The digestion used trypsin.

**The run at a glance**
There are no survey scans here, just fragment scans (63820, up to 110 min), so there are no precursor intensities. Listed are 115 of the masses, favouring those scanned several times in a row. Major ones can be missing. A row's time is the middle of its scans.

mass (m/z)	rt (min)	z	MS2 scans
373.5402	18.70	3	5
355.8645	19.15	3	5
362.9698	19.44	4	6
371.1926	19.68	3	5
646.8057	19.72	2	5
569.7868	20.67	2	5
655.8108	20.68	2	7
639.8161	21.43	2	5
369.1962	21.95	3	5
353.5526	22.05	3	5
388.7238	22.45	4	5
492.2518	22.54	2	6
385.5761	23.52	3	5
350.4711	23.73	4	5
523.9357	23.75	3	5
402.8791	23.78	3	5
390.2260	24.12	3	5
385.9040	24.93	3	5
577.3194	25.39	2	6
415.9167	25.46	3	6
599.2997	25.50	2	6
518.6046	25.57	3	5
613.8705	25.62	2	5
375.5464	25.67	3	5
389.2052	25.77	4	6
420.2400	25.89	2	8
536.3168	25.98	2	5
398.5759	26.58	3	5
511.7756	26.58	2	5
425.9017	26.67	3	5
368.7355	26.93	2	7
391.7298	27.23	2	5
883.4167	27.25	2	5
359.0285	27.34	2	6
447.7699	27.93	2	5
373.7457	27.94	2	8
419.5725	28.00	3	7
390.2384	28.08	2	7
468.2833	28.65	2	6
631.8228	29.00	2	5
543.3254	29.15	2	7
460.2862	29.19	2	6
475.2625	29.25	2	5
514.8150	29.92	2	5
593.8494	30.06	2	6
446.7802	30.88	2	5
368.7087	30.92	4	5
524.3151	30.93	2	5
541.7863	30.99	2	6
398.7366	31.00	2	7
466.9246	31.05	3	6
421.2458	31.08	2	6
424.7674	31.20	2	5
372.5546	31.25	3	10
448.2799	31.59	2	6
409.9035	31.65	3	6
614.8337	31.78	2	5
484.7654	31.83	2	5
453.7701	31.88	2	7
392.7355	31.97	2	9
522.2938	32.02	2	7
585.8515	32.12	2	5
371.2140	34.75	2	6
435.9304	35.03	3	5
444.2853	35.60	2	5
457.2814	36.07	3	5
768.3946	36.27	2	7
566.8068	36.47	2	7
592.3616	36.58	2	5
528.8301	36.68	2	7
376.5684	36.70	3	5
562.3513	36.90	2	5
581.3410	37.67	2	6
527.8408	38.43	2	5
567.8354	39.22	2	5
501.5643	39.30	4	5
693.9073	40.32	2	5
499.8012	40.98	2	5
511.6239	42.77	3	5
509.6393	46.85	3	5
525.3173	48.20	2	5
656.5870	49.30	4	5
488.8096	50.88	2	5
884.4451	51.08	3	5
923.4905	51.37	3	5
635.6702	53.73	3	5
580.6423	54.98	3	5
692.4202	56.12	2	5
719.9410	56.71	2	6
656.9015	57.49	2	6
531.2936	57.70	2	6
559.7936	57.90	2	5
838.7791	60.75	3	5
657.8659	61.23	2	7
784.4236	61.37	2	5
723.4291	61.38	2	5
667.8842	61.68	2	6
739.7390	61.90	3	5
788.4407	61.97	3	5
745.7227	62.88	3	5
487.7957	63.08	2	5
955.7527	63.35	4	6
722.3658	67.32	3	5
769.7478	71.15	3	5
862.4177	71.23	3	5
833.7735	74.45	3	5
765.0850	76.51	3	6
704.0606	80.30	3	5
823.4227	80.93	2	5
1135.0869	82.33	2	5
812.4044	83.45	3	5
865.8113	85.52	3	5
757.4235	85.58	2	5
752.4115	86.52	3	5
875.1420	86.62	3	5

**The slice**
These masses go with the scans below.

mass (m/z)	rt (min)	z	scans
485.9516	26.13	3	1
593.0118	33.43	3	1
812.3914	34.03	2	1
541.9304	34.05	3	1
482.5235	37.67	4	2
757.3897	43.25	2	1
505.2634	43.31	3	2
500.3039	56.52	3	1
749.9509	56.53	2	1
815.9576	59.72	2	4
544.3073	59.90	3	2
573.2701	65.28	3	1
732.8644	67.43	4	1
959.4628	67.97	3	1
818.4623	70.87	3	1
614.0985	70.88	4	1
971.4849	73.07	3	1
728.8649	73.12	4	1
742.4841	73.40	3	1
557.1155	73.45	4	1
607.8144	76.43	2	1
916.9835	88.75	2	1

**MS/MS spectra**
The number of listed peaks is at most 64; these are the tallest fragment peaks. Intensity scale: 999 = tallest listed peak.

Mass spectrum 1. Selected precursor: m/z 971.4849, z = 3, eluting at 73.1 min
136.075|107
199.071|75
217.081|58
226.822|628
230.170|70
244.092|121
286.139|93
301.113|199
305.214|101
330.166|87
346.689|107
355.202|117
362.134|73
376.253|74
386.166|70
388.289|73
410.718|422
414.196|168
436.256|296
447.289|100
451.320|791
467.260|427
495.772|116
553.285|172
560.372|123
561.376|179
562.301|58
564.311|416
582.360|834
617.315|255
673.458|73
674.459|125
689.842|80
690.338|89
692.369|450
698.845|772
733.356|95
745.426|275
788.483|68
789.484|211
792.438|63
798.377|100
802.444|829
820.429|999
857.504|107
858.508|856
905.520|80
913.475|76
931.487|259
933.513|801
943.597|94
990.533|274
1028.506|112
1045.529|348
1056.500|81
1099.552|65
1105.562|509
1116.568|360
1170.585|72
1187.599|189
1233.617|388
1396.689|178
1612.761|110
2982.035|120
Possible identities: {"(+304.21)-MQQQLGDQYSELAANEGYMK(+304.21)": "99%"}
Ions assigned: 451.320 [y(1) +K(+304.21)], 582.360 [y(2) +M], 745.426 [y(3) +Y], 802.444 [y(4) +G], 931.487 [y(5) +E], 1045.529 [y(6) +N], 1116.568 [y(7) +A], 1187.599 [y(8) +A], 436.256 [b(1) +(+304.21)-M], 564.311 [b(2) +Q], 692.369 [b(3) +Q], 820.429 [b(4) +Q], 933.513 [b(5) +L], 990.533 [b(6) +G], 1105.562 [b(7) +D], 1233.617 [b(8) +Q], 1396.689 [b(9) +Y], 1612.761 [b(11) +SE], 913.475 [y(5)-18], 1028.506 [y(6)-17], 1170.585 [y(8)-17], 792.438 [a(4)], 905.520 [a(5)], 199.071 [internal SE-18], 217.081 [internal SE], 244.092 [internal DQ], 286.139 [internal LGD], 301.113 [internal GDQ], 330.166 [internal SEL], 386.166 [internal AANE], 414.196 [internal QLGD], 136.075 [imm(Y)], 305.214 [intact tag]

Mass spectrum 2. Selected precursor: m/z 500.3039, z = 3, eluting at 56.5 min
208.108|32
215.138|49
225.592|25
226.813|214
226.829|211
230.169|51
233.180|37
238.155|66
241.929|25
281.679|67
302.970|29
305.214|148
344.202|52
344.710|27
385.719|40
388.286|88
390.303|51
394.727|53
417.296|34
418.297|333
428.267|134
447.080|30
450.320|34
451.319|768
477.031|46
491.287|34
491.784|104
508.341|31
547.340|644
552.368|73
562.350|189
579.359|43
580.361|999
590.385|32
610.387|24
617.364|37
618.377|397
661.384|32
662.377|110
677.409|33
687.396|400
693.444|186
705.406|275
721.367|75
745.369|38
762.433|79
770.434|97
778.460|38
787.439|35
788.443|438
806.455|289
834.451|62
Possible identities: {"(+304.21)-IEASTIEK(+304.21)": "99%"}
Ions assigned: 451.319 [y(1) +K(+304.21)], 580.361 [y(2) +E], 693.444 [y(3) +I], 418.297 [b(1) +(+304.21)-I], 547.340 [b(2) +E], 618.377 [b(3) +A], 705.406 [b(4) +S], 806.455 [b(5) +T], 562.350 [y(2)-18], 281.679 [y(2)-18(2+)], 687.396 [b(4)-18], 788.443 [b(5)-18], 390.303 [a(1)], 590.385 [a(3)], 677.409 [a(4)], 778.460 [a(5)], 215.138 [internal TI], 305.214 [intact tag]

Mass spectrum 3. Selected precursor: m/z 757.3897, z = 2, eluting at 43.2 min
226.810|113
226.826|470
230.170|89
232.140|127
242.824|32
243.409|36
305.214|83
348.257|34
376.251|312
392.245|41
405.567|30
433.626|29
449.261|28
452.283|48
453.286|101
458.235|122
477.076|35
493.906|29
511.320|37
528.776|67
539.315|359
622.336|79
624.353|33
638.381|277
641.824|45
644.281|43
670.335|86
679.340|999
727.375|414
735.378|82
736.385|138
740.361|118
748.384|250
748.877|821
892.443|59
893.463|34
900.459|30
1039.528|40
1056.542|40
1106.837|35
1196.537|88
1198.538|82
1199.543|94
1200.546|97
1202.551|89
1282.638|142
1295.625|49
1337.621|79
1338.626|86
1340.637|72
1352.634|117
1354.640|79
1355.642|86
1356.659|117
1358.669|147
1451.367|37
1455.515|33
Possible identities: {"(+304.21)-STEFMRPEGR": "98%"}
Ions assigned: 232.140 [y(2) +GR], 458.235 [y(4) +PE], 892.443 [y(7) +FMR], 392.245 [b(1) +(+304.21)-S], 622.336 [b(3) +TE], 1056.542 [b(6) +FMR], 528.776 [b(6)(2+)], 1282.638 [b(8) +PE], 641.824 [b(8)(2+)], 670.335 [b(9)(2+) +G], 1039.528 [b(6)-17], 748.384 [parent-18(2+)], 748.877 [parent-17(2+)], 305.214 [intact tag]

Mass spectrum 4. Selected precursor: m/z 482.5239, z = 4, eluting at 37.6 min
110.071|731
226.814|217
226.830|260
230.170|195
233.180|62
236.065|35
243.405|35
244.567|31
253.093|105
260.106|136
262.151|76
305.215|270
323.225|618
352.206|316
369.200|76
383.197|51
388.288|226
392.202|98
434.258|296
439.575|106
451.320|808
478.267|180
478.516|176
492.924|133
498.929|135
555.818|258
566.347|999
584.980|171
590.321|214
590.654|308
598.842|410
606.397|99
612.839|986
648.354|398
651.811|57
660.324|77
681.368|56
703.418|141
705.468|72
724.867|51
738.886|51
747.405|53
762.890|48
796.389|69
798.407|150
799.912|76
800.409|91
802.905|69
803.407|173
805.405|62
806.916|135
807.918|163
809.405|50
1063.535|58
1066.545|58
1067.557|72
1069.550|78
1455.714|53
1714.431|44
Possible identities: unknown

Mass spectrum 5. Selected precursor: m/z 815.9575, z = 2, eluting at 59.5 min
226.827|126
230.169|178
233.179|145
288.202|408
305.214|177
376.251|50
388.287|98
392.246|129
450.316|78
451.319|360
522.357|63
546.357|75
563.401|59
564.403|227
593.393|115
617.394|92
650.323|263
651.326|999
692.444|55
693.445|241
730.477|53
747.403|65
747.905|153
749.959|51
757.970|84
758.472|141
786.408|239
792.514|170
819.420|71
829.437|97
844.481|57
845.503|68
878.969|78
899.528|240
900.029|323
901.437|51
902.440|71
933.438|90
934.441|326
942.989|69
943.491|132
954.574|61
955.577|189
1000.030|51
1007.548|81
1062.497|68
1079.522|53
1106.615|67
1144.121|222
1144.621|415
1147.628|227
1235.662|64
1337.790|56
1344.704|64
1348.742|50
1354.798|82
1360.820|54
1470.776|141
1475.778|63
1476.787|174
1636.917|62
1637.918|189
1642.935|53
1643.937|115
Possible identities: {"(+304.21)-AGIAIN(+0.98)GSAPADIR": "80%"}
Ions assigned: 288.202 [y(2) +IR], 786.408 [y(8)], 901.437 [y(9) +N(+0.98)], 376.251 [b(1) +(+304.21)-A], 546.357 [b(3) +GI], 617.394 [b(4) +A], 730.477 [b(5) +I], 845.503 [b(6) +N(+0.98)], 305.214 [intact tag]

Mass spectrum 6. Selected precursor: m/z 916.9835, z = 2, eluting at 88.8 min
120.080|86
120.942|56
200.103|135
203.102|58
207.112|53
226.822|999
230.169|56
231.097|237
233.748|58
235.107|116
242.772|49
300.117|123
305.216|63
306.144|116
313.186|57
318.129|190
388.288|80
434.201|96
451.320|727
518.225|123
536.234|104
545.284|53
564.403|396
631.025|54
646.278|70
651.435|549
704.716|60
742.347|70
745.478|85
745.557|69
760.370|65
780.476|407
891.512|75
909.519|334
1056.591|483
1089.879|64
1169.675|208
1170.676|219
Possible identities: {"TESFAQLFEESLK(+304.21)": "99%"}
Ions assigned: 451.320 [y(1) +K(+304.21)], 564.403 [y(2) +L], 651.435 [y(3) +S], 780.476 [y(4) +E], 909.519 [y(5) +E], 1056.591 [y(6) +F], 1169.675 [y(7) +L], 231.097 [b(2) +TE], 318.129 [b(3) +S], 536.234 [b(5) +FA], 891.512 [y(5)-18], 300.117 [b(3)-18], 518.225 [b(5)-18], 646.278 [b(6)-18], 203.102 [a(2)], 200.103 [internal AQ], 207.112 [internal SF-28], 235.107 [internal SF], 306.144 [internal SFA], 313.186 [internal AQL], 434.201 [internal SFAQ], 120.080 [imm(F)], 305.216 [intact tag], 1170.676 [y(7) 13C]

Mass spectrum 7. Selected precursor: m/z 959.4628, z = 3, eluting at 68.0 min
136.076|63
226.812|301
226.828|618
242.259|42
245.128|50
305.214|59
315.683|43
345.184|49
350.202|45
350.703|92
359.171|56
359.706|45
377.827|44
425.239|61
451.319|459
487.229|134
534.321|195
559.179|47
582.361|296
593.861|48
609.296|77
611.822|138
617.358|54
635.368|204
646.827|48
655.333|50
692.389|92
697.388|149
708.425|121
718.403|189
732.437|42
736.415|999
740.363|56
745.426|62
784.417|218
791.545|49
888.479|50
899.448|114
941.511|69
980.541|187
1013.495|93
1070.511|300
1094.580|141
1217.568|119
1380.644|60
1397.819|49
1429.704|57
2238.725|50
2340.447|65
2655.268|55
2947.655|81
Possible identities: {"(+304.21)-TQTTPFNQSGEYFGNDSDMK(+304.21) at M+1": "99%"}
Ions assigned: 451.319 [y(1) +K(+304.21)], 582.361 [y(2) +M], 697.388 [y(3) +D], 784.417 [y(4) +S], 899.448 [y(5) +D], 1013.495 [y(6) +N], 1070.511 [y(7) +G], 1217.568 [y(8) +F], 609.296 [y(8)(2+)], 1380.644 [y(9) +Y], 534.321 [b(2) +(+304.21)-TQ], 635.368 [b(3) +T], 736.415 [b(4) +T], 980.541 [b(6) +PF], 1094.580 [b(7) +N], 617.358 [b(3)-18], 718.403 [b(4)-18], 708.425 [a(4)], 245.128 [internal PF], 359.171 [internal PFN], 487.229 [internal PFNQ], 136.076 [imm(Y)], 305.214 [intact tag]

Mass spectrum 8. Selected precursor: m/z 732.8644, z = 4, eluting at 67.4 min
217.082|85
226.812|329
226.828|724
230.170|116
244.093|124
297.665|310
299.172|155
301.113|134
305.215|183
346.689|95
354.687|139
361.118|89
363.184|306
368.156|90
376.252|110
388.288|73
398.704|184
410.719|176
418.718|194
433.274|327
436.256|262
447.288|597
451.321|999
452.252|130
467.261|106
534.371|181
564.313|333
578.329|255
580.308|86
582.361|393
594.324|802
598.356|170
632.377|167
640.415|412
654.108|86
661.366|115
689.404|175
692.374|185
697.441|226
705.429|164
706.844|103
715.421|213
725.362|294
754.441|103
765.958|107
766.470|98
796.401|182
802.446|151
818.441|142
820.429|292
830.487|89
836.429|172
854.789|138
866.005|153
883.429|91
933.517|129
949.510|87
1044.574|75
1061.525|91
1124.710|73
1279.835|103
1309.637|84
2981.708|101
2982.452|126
Against scan 1, this peptide measures about 16.00 Da heavier. The peaks in common include scan 1's b(1), b(2), b(3), b(4), b(5) and y(1). Shifted by that mass: that scan's y(2) to 598.356, y(4) to 818.441, y(6) to 1061.525.
Possible identities: {"(+304.21)-MQQQLGDQYSELAANEGYM(+15.99)K(+304.21)": "90%"}
Ions assigned: 451.321 [y(1) +K(+304.21)], 598.356 [y(2) +M(+15.99)], 818.441 [y(4) +GY], 1061.525 [y(6) +NE], 436.256 [b(1) +(+304.21)-M], 564.313 [b(2) +Q], 692.374 [b(3) +Q], 820.429 [b(4) +Q], 933.517 [b(5) +L], 754.441 [y(4)-64], 299.172 [internal QLG], 301.113 [internal GDQ], 305.215 [intact tag]

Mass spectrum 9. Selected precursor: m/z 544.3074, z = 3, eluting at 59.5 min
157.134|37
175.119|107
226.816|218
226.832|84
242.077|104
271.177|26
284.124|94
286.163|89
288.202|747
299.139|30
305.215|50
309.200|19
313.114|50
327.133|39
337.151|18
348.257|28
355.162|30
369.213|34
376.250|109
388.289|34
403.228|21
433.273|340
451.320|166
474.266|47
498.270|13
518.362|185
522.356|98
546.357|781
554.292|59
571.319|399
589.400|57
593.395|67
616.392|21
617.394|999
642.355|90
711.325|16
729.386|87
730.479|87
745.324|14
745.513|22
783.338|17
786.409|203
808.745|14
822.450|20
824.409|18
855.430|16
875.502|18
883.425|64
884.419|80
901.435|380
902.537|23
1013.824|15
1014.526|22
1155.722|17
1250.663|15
Possible identities: {"(+304.21)-AGIAIN(+0.98)GSAPADIR": "99%"}
Ions assigned: 175.119 [y(1) +R], 288.202 [y(2) +I], 403.228 [y(3) +D], 474.266 [y(4) +A], 571.319 [y(5) +P], 286.163 [y(5)(2+)], 642.355 [y(6) +A], 729.386 [y(7) +S], 786.409 [y(8) +G], 901.435 [y(9) +N(+0.98)], 1014.526 [y(10) +I], 376.250 [b(1) +(+304.21)-A], 433.273 [b(2) +G], 546.357 [b(3) +I], 617.394 [b(4) +A], 730.479 [b(5) +I], 271.177 [y(2)-17], 554.292 [y(5)-17], 883.425 [y(9)-18], 348.257 [a(1)], 518.362 [a(3)], 589.400 [a(4)], 284.124 [internal PAD], 355.162 [internal APAD], 305.215 [intact tag]

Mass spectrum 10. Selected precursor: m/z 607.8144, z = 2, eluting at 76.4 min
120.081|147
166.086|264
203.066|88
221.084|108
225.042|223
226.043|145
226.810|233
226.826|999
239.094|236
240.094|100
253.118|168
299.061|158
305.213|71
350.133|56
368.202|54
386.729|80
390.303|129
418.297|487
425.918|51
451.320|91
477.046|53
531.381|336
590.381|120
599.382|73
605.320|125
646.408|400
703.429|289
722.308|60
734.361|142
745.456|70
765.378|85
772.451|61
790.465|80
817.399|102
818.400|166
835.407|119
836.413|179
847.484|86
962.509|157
Possible identities: {"(+304.21)-LLDGSGDSF": "99%"}
Ions assigned: 166.086 [y(1) +F], 253.118 [y(2) +S], 418.297 [b(1) +(+304.21)-L], 531.381 [b(2) +L], 646.408 [b(3) +D], 703.429 [b(4) +G], 790.465 [b(5) +S], 847.484 [b(6) +G], 962.509 [b(7) +D], 350.133 [y(3)-18], 772.451 [b(5)-18], 390.303 [a(1)], 203.066 [internal DS], 120.081 [imm(F)], 305.213 [intact tag]

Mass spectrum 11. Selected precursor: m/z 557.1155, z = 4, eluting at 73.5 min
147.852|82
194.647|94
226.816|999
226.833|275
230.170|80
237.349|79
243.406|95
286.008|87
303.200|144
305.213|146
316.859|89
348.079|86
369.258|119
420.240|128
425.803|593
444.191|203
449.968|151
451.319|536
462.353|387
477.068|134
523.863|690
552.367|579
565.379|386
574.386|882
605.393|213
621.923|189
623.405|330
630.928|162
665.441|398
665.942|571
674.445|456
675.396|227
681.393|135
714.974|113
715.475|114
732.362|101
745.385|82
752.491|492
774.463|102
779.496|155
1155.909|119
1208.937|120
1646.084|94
Possible identities: {"(+304.21)-K(+304.21)IPVTISVGVATK(+304.21)": "99%"}
Ions assigned: 451.319 [y(1) +K(+304.21)], 552.367 [y(2) +T], 623.405 [y(3) +A], 779.496 [y(5) +GV], 369.258 [b(1)(2+) +(+304.21)-K(+304.21)], 425.803 [b(2)(2+) +I], 523.863 [b(4)(2+) +PV], 574.386 [b(5)(2+) +T], 630.928 [b(6)(2+) +I], 674.445 [b(7)(2+) +S], 752.491 [b(9)(2+) +VG], 605.393 [y(3)-18], 303.200 [y(3)-18(2+)], 565.379 [b(5)-18(2+)], 621.923 [b(6)-18(2+)], 665.441 [b(7)-18(2+)], 714.974 [b(8)-18(2+)], 305.213 [intact tag], 665.942 [b(7)-18(2+) 13C], 715.475 [b(8)-18(2+) 13C]

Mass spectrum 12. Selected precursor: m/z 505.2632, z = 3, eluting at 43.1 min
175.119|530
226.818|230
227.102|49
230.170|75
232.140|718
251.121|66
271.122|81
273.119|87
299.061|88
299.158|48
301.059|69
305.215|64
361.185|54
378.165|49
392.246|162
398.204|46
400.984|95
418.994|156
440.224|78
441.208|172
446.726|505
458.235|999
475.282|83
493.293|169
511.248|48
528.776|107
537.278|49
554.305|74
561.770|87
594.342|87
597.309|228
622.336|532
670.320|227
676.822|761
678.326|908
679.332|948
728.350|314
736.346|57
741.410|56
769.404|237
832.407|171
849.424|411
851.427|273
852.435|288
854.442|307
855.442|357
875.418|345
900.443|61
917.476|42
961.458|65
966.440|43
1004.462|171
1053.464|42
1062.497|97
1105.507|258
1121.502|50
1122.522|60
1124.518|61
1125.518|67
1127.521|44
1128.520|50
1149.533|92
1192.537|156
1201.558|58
Same neutral mass as scan 3, in a different charge state and at about the same time. The peaks in common include that scan's b(1), b(3), b(6)(2+), y(2) and y(4).
Possible identities: {"(+304.21)-STEFMRPEGR": "99%"}
Ions assigned: 175.119 [y(1) +R], 232.140 [y(2) +G], 361.185 [y(3) +E], 458.235 [y(4) +P], 446.726 [y(7)(2+) +FMR], 511.248 [y(8)(2+) +E], 561.770 [y(9)(2+) +T], 392.246 [b(1) +(+304.21)-S], 493.293 [b(2) +T], 622.336 [b(3) +E], 769.404 [b(4) +F], 900.443 [b(5) +M], 528.776 [b(6)(2+) +R], 440.224 [y(4)-18], 441.208 [y(4)-17], 597.309 [y(5)-17], 299.158 [y(5)-17(2+)], 728.350 [y(6)-17], 875.418 [y(7)-17], 1004.462 [y(8)-17], 1105.507 [y(9)-17], 475.282 [b(2)-18], 594.342 [a(3)], 741.410 [a(4)], 227.102 [internal PE], 378.165 [internal TEF], 305.215 [intact tag]

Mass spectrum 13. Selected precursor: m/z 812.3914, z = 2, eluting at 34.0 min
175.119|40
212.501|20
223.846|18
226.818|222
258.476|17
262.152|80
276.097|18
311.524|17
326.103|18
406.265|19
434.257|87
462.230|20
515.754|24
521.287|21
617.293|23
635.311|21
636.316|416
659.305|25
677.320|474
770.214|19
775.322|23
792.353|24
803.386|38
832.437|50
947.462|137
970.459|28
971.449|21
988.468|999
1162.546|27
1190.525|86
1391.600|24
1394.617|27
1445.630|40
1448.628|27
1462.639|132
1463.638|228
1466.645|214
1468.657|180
Possible identities: {"(+304.21)-ESDPVDTNAESR": "99%"}
Ions assigned: 175.119 [y(1) +R], 262.152 [y(2) +S], 462.230 [y(4) +AE], 677.320 [y(6) +TN], 792.353 [y(7) +D], 988.468 [y(9) +PV], 1190.525 [y(11) +SD], 434.257 [b(1) +(+304.21)-E], 521.287 [b(2) +S], 636.316 [b(3) +D], 832.437 [b(5) +PV], 947.462 [b(6) +D], 1162.546 [b(8) +TN], 659.305 [y(6)-18], 775.322 [y(7)-17], 970.459 [y(9)-18], 971.449 [y(9)-17], 406.265 [a(1)], 803.386 [parent-18(2+)]

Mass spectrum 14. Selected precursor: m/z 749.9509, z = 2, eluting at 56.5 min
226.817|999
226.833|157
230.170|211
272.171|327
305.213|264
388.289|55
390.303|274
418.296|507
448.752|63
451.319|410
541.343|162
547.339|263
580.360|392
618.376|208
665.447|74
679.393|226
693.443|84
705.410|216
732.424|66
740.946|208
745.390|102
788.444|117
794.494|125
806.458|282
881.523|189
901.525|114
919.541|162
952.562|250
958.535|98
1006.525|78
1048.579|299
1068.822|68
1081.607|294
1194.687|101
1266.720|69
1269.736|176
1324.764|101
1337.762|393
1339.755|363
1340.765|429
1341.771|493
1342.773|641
Same neutral mass as scan 2, in a different charge state and at about the same time. Recurring here: that scan's b(1), b(2), b(3), b(4), b(5), y(1), y(2) and y(3).
Possible identities: {"(+304.21)-IEASTIEK(+304.21)": "99%"}
Ions assigned: 451.319 [y(1) +K(+304.21)], 580.360 [y(2) +E], 693.443 [y(3) +I], 794.494 [y(4) +T], 881.523 [y(5) +S], 952.562 [y(6) +A], 1081.607 [y(7) +E], 418.296 [b(1) +(+304.21)-I], 547.339 [b(2) +E], 618.376 [b(3) +A], 705.410 [b(4) +S], 806.458 [b(5) +T], 919.541 [b(6) +I], 1048.579 [b(7) +E], 788.444 [b(5)-18], 901.525 [b(6)-18], 390.303 [a(1)], 740.946 [parent-18(2+)], 305.213 [intact tag]

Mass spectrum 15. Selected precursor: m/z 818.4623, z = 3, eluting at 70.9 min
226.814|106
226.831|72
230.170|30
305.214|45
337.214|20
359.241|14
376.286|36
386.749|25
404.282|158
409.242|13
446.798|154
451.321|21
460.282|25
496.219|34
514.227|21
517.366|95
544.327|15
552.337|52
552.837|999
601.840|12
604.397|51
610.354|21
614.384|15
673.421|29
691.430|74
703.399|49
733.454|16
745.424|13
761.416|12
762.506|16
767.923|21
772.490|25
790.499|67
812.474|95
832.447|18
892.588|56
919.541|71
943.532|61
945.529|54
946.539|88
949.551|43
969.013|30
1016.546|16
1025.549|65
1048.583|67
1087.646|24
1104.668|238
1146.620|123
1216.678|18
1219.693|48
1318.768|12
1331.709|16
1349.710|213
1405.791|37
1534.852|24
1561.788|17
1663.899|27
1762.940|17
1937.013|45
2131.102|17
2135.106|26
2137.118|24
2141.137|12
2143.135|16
Possible identities: {"(+304.21)-VISSVEESVDPDK(+304.21)TAIR": "99%"}
Ions assigned: 359.241 [y(3) +AIR], 460.282 [y(4) +T], 892.588 [y(5) +K(+304.21)], 446.798 [y(5)(2+)], 1104.668 [y(7) +PD], 552.837 [y(7)(2+)], 1219.693 [y(8) +D], 610.354 [y(8)(2+)], 1318.768 [y(9) +V], 1405.791 [y(10) +S], 703.399 [y(10)(2+)], 767.923 [y(11)(2+) +E], 832.447 [y(12)(2+) +E], 1762.940 [y(13) +V], 1937.013 [y(15) +SS], 969.013 [y(15)(2+)], 1025.549 [y(16)(2+) +I], 404.282 [b(1) +(+304.21)-V], 517.366 [b(2) +I], 604.397 [b(3) +S], 691.430 [b(4) +S], 790.499 [b(5) +V], 919.541 [b(6) +E], 1048.583 [b(7) +E], 1349.710 [b(10) +SVD], 1561.788 [b(12) +PD], 1087.646 [y(7)-17], 544.327 [y(7)-17(2+)], 601.840 [y(8)-17(2+)], 1016.546 [y(16)-18(2+)], 673.421 [b(4)-18], 772.490 [b(5)-18], 1216.678 [b(9)-18], 1331.709 [b(10)-18], 376.286 [a(1)], 762.506 [a(5)], 305.214 [intact tag]

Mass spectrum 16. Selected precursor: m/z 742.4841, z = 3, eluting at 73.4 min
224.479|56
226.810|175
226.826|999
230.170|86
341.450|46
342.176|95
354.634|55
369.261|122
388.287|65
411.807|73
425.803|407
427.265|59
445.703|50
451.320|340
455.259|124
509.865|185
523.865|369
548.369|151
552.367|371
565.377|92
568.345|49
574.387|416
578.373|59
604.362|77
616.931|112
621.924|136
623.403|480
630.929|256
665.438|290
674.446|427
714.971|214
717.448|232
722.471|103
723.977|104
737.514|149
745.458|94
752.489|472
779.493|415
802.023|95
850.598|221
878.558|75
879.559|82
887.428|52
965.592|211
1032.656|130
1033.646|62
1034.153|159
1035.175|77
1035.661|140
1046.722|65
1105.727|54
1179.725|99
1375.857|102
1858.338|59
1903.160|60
Same neutral mass as scan 11, in a different charge state and at about the same time. Shared peaks include scan 11's b(5)(2+), b(6)(2+), b(7)(2+), b(9)(2+), y(1), y(2), y(3) and y(5).
Possible identities: {"(+304.21)-K(+304.21)IPVTISVGVATK(+304.21)": "99%"}
Ions assigned: 451.320 [y(1) +K(+304.21)], 552.367 [y(2) +T], 623.403 [y(3) +A], 722.471 [y(4) +V], 779.493 [y(5) +G], 878.558 [y(6) +V], 965.592 [y(7) +S], 1179.725 [y(9) +TI], 737.514 [b(1) +(+304.21)-K(+304.21)], 369.261 [b(1)(2+)], 850.598 [b(2) +I], 425.803 [b(2)(2+)], 1046.722 [b(4) +PV], 523.865 [b(4)(2+)], 574.387 [b(5)(2+) +T], 630.929 [b(6)(2+) +I], 674.446 [b(7)(2+) +S], 723.977 [b(8)(2+) +V], 752.489 [b(9)(2+) +G], 802.023 [b(10)(2+) +V], 565.377 [b(5)-18(2+)], 621.924 [b(6)-18(2+)], 665.438 [b(7)-18(2+)], 714.971 [b(8)-18(2+)], 879.559 [b(12)-17(2+)]

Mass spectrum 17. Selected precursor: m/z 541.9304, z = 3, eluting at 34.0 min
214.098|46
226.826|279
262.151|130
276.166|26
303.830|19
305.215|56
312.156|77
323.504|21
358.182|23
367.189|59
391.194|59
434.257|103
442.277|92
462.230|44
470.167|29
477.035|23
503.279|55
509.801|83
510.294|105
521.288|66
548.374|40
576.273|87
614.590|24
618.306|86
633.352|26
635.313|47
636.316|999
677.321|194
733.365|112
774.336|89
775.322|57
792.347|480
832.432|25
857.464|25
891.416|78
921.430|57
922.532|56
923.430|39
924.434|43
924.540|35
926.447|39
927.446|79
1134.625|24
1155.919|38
Same neutral mass as scan 13, at another charge and at about the same time. Shared peaks include that scan's b(1), b(2), b(3), b(5), y(2), y(4), y(6) and y(7).
Possible identities: {"(+304.21)-ESDPVDTNAESR": "99%"}
Ions assigned: 262.151 [y(2) +SR], 391.194 [y(3) +E], 462.230 [y(4) +A], 576.273 [y(5) +N], 677.321 [y(6) +T], 792.347 [y(7) +D], 891.416 [y(8) +V], 434.257 [b(1) +(+304.21)-E], 521.288 [b(2) +S], 636.316 [b(3) +D], 733.365 [b(4) +P], 832.432 [b(5) +V], 774.336 [y(7)-18], 775.322 [y(7)-17], 503.279 [b(2)-18], 618.306 [b(3)-18], 312.156 [internal DPV], 305.215 [intact tag]

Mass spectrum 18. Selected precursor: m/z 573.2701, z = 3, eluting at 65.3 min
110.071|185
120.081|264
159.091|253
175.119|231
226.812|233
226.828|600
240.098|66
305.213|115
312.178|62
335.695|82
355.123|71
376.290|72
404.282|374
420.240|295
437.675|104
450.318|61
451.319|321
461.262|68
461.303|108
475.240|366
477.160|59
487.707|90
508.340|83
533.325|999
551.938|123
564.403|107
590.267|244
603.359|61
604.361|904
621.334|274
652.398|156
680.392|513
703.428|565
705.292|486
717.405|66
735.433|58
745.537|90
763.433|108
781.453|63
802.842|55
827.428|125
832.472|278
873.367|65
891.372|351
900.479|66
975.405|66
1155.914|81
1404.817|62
Possible identities: {"(+304.21)-VEFM(+15.99)WDDYHR": "99%"}
Ions assigned: 175.119 [y(1) +R], 312.178 [y(2) +H], 475.240 [y(3) +Y], 590.267 [y(4) +D], 705.292 [y(5) +D], 891.372 [y(6) +W], 404.282 [b(1) +(+304.21)-V], 533.325 [b(2) +E], 680.392 [b(3) +F], 827.428 [b(4) +M(+15.99)], 873.367 [y(6)-18], 437.675 [y(6)-17(2+)], 763.433 [b(4)-64], 376.290 [a(1)], 652.398 [a(3)], 551.938 [parent-64(3+)], 110.071 [imm(H)], 120.081 [imm(F)], 159.091 [imm(W)], 305.213 [intact tag]

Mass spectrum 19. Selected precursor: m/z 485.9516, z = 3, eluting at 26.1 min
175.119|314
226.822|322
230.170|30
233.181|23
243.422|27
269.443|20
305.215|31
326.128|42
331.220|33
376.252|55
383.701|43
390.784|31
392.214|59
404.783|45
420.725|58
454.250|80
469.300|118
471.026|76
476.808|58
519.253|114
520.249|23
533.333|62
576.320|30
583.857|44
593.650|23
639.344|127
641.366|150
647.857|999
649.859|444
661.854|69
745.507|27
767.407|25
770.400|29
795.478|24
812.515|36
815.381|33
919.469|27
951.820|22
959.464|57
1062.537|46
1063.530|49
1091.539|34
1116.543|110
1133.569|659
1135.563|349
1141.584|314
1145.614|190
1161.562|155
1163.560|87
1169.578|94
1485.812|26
Possible identities: {"(+304.21)-AK(+304.21)EQTDR": "98%"}
Ions assigned: 175.119 [y(1) +R], 519.253 [y(4) +QTD], 376.252 [b(1) +(+304.21)-A], 404.783 [b(2)(2+) +K(+304.21)], 469.300 [b(3)(2+) +E], 533.333 [b(4)(2+) +Q], 583.857 [b(5)(2+) +T], 641.366 [b(6)(2+) +D], 305.215 [intact tag]

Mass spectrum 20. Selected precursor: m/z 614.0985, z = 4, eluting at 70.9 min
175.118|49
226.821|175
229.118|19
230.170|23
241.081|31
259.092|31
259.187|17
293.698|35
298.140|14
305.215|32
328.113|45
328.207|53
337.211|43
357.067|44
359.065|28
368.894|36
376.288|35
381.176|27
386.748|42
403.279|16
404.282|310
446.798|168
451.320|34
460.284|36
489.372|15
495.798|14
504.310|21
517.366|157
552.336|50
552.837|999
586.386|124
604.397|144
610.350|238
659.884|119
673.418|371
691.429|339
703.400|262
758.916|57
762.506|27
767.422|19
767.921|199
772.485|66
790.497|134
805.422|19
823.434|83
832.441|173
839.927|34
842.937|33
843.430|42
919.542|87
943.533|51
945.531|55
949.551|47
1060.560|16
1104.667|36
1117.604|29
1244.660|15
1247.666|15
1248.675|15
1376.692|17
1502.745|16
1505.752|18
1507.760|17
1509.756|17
The same neutral mass as scan 15, in a different charge state and at about the same time. The peaks in common include that scan's y(4), y(5)(2+), y(7), y(7)(2+), y(8)(2+), y(10)(2+), y(11)(2+) and y(12)(2+).
Possible identities: {"(+304.21)-VISSVEESVDPDK(+304.21)TAIR": "99%"}
Ions assigned: 175.118 [y(1) +R], 460.284 [y(4) +TAI], 446.798 [y(5)(2+) +K(+304.21)], 504.310 [y(6)(2+) +D], 1104.667 [y(7) +P], 552.837 [y(7)(2+)], 368.894 [y(7)(3+)], 610.350 [y(8)(2+) +D], 659.884 [y(9)(2+) +V], 703.400 [y(10)(2+) +S], 767.921 [y(11)(2+) +E], 832.441 [y(12)(2+) +E], 404.282 [b(1) +(+304.21)-V], 517.366 [b(2) +I], 604.397 [b(3) +S], 691.429 [b(4) +S], 790.497 [b(5) +V], 919.542 [b(6) +E], 495.798 [y(6)-17(2+)], 758.916 [y(11)-18(2+)], 823.434 [y(12)-18(2+)], 586.386 [b(3)-18], 673.418 [b(4)-18], 772.485 [b(5)-18], 1117.604 [b(8)-18], 376.288 [a(1)], 489.372 [a(2)], 762.506 [a(5)], 229.118 [internal VE], 241.081 [internal EE-18], 259.092 [internal EE], 328.113 [internal DPD], 305.215 [intact tag]

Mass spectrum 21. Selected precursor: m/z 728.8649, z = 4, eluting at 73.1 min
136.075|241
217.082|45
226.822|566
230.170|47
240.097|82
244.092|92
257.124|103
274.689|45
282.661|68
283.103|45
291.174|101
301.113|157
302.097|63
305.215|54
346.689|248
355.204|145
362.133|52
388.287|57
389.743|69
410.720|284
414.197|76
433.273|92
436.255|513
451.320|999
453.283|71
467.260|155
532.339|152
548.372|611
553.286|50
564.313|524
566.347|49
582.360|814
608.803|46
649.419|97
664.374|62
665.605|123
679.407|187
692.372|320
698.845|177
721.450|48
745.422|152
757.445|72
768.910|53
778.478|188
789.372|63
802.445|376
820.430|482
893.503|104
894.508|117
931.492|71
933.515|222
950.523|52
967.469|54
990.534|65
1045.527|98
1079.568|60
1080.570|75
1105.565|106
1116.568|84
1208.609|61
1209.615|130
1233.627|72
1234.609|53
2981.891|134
The same neutral mass as scan 1, at another charge and at about the same time. Shared peaks include scan 1's b(8), y(1), y(2), y(3), y(4), y(5), y(6) and y(7).
Possible identities: {"(+304.21)-MQQQLGDQYSELAANEGYMK(+304.21)": "99%"}
Ions assigned: 451.320 [y(1) +K(+304.21)], 582.360 [y(2) +M], 745.422 [y(3) +Y], 802.445 [y(4) +G], 931.492 [y(5) +E], 1045.527 [y(6) +N], 1116.568 [y(7) +A], 436.255 [b(1) +(+304.21)-M], 564.313 [b(2) +Q], 692.372 [b(3) +Q], 820.430 [b(4) +Q], 933.515 [b(5) +L], 990.534 [b(6) +G], 1105.565 [b(7) +D], 1233.627 [b(8) +Q], 664.374 [a(3)], 217.082 [internal SE], 244.092 [internal DQ], 257.124 [internal QQ], 301.113 [internal GDQ], 414.197 [internal QLGD], 136.075 [imm(Y)], 305.215 [intact tag]
Probable co-eluting peptide: (+304.21)-QVFVDGEEVNLTPK(+304.21) (3+), giving 532.339 [b(2)], 548.372 [y(2)], 649.419 [y(3)], 679.407 [b(3)], 778.478 [b(4)], 893.503 [b(5)], 950.523 [b(6)], 1079.568 [b(7)], 1208.609 [b(8)]

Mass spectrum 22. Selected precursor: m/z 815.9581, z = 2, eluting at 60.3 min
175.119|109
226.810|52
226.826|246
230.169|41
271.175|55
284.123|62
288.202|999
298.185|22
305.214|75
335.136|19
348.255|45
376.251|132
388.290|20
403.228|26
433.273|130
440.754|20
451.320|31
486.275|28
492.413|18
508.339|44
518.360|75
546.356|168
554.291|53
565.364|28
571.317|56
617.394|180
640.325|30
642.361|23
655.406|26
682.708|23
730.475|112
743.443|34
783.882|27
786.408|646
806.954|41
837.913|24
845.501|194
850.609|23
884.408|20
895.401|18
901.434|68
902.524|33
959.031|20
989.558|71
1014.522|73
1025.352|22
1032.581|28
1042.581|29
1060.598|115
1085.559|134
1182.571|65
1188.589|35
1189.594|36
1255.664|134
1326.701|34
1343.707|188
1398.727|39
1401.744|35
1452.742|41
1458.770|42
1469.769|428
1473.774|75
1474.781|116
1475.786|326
The same neutral mass as scan 9, at another charge. Shared peaks include scan 9's y(1), y(2), y(3), y(5), y(6), y(8), y(9) and y(10).
Possible identities: {"(+304.21)-AGIAIN(+0.98)GSAPADIR": "99%"}
Ions assigned: 175.119 [y(1) +R], 288.202 [y(2) +I], 403.228 [y(3) +D], 571.317 [y(5) +PA], 642.361 [y(6) +A], 786.408 [y(8) +GS], 901.434 [y(9) +N(+0.98)], 1014.522 [y(10) +I], 1085.559 [y(11) +A], 1255.664 [y(13) +GI], 376.251 [b(1) +(+304.21)-A], 433.273 [b(2) +G], 546.356 [b(3) +I], 617.394 [b(4) +A], 730.475 [b(5) +I], 845.501 [b(6) +N(+0.98)], 902.524 [b(7) +G], 989.558 [b(8) +S], 1060.598 [b(9) +A], 1343.707 [b(12) +PAD], 271.175 [y(2)-17], 554.291 [y(5)-17], 884.408 [y(9)-17], 1042.581 [b(9)-18], 1326.701 [b(12)-17], 348.255 [a(1)], 518.360 [a(3)], 806.954 [parent-18(2+)], 284.123 [internal PAD], 305.214 [intact tag]

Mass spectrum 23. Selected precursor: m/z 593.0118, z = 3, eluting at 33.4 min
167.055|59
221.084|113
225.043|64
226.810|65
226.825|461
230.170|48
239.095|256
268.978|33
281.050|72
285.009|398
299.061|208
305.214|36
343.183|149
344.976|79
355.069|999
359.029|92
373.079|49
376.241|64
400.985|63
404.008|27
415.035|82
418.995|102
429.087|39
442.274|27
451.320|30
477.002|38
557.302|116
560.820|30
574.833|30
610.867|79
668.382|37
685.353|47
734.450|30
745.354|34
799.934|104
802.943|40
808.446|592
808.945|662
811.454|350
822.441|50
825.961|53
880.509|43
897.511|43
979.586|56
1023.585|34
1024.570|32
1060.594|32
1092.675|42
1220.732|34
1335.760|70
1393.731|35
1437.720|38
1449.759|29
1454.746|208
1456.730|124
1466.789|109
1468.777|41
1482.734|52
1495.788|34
Possible identities: {"(+304.21)-HDQIVESGK(+304.21)R": "90%"}
Ions assigned: 376.241 [y(4)(2+)], 880.509 [y(5) +E], 979.586 [y(6) +V], 1092.675 [y(7) +I], 1220.732 [y(8) +Q], 610.867 [y(8)(2+)], 1335.760 [y(9) +D], 668.382 [y(9)(2+)], 442.274 [b(1) +(+304.21)-H], 557.302 [b(2) +D], 685.353 [b(3) +Q], 343.183 [b(3)(2+)], 897.511 [b(5) +IV], 734.450 [y(4)-17], 305.214 [intact tag]

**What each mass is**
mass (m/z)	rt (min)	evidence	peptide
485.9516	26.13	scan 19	(+304.21)-AK(+304.21)EQTDR
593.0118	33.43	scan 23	(+304.21)-HDQIVESGK(+304.21)R
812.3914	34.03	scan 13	(+304.21)-ESDPVDTNAESR
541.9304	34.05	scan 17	(+304.21)-ESDPVDTNAESR
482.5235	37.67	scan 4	unknown
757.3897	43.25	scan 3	(+304.21)-STEFMRPEGR
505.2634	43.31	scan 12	(+304.21)-STEFMRPEGR
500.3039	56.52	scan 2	(+304.21)-IEASTIEK(+304.21)
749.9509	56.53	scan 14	(+304.21)-IEASTIEK(+304.21)
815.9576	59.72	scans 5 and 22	(+304.21)-AGIAIN(+0.98)GSAPADIR
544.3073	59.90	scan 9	(+304.21)-AGIAIN(+0.98)GSAPADIR
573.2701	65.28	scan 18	(+304.21)-VEFM(+15.99)WDDYHR
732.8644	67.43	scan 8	(+304.21)-MQQQLGDQYSELAANEGYM(+15.99)K(+304.21)
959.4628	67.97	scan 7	(+304.21)-TQTTPFNQSGEYFGNDSDMK(+304.21) at M+1
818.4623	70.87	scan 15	(+304.21)-VISSVEESVDPDK(+304.21)TAIR
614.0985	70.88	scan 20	(+304.21)-VISSVEESVDPDK(+304.21)TAIR
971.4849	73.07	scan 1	(+304.21)-MQQQLGDQYSELAANEGYMK(+304.21)
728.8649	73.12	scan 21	(+304.21)-MQQQLGDQYSELAANEGYMK(+304.21)
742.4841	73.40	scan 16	(+304.21)-K(+304.21)IPVTISVGVATK(+304.21)
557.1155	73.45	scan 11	(+304.21)-K(+304.21)IPVTISVGVATK(+304.21)
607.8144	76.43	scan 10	(+304.21)-LLDGSGDSF
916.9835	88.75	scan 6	TESFAQLFEESLK(+304.21)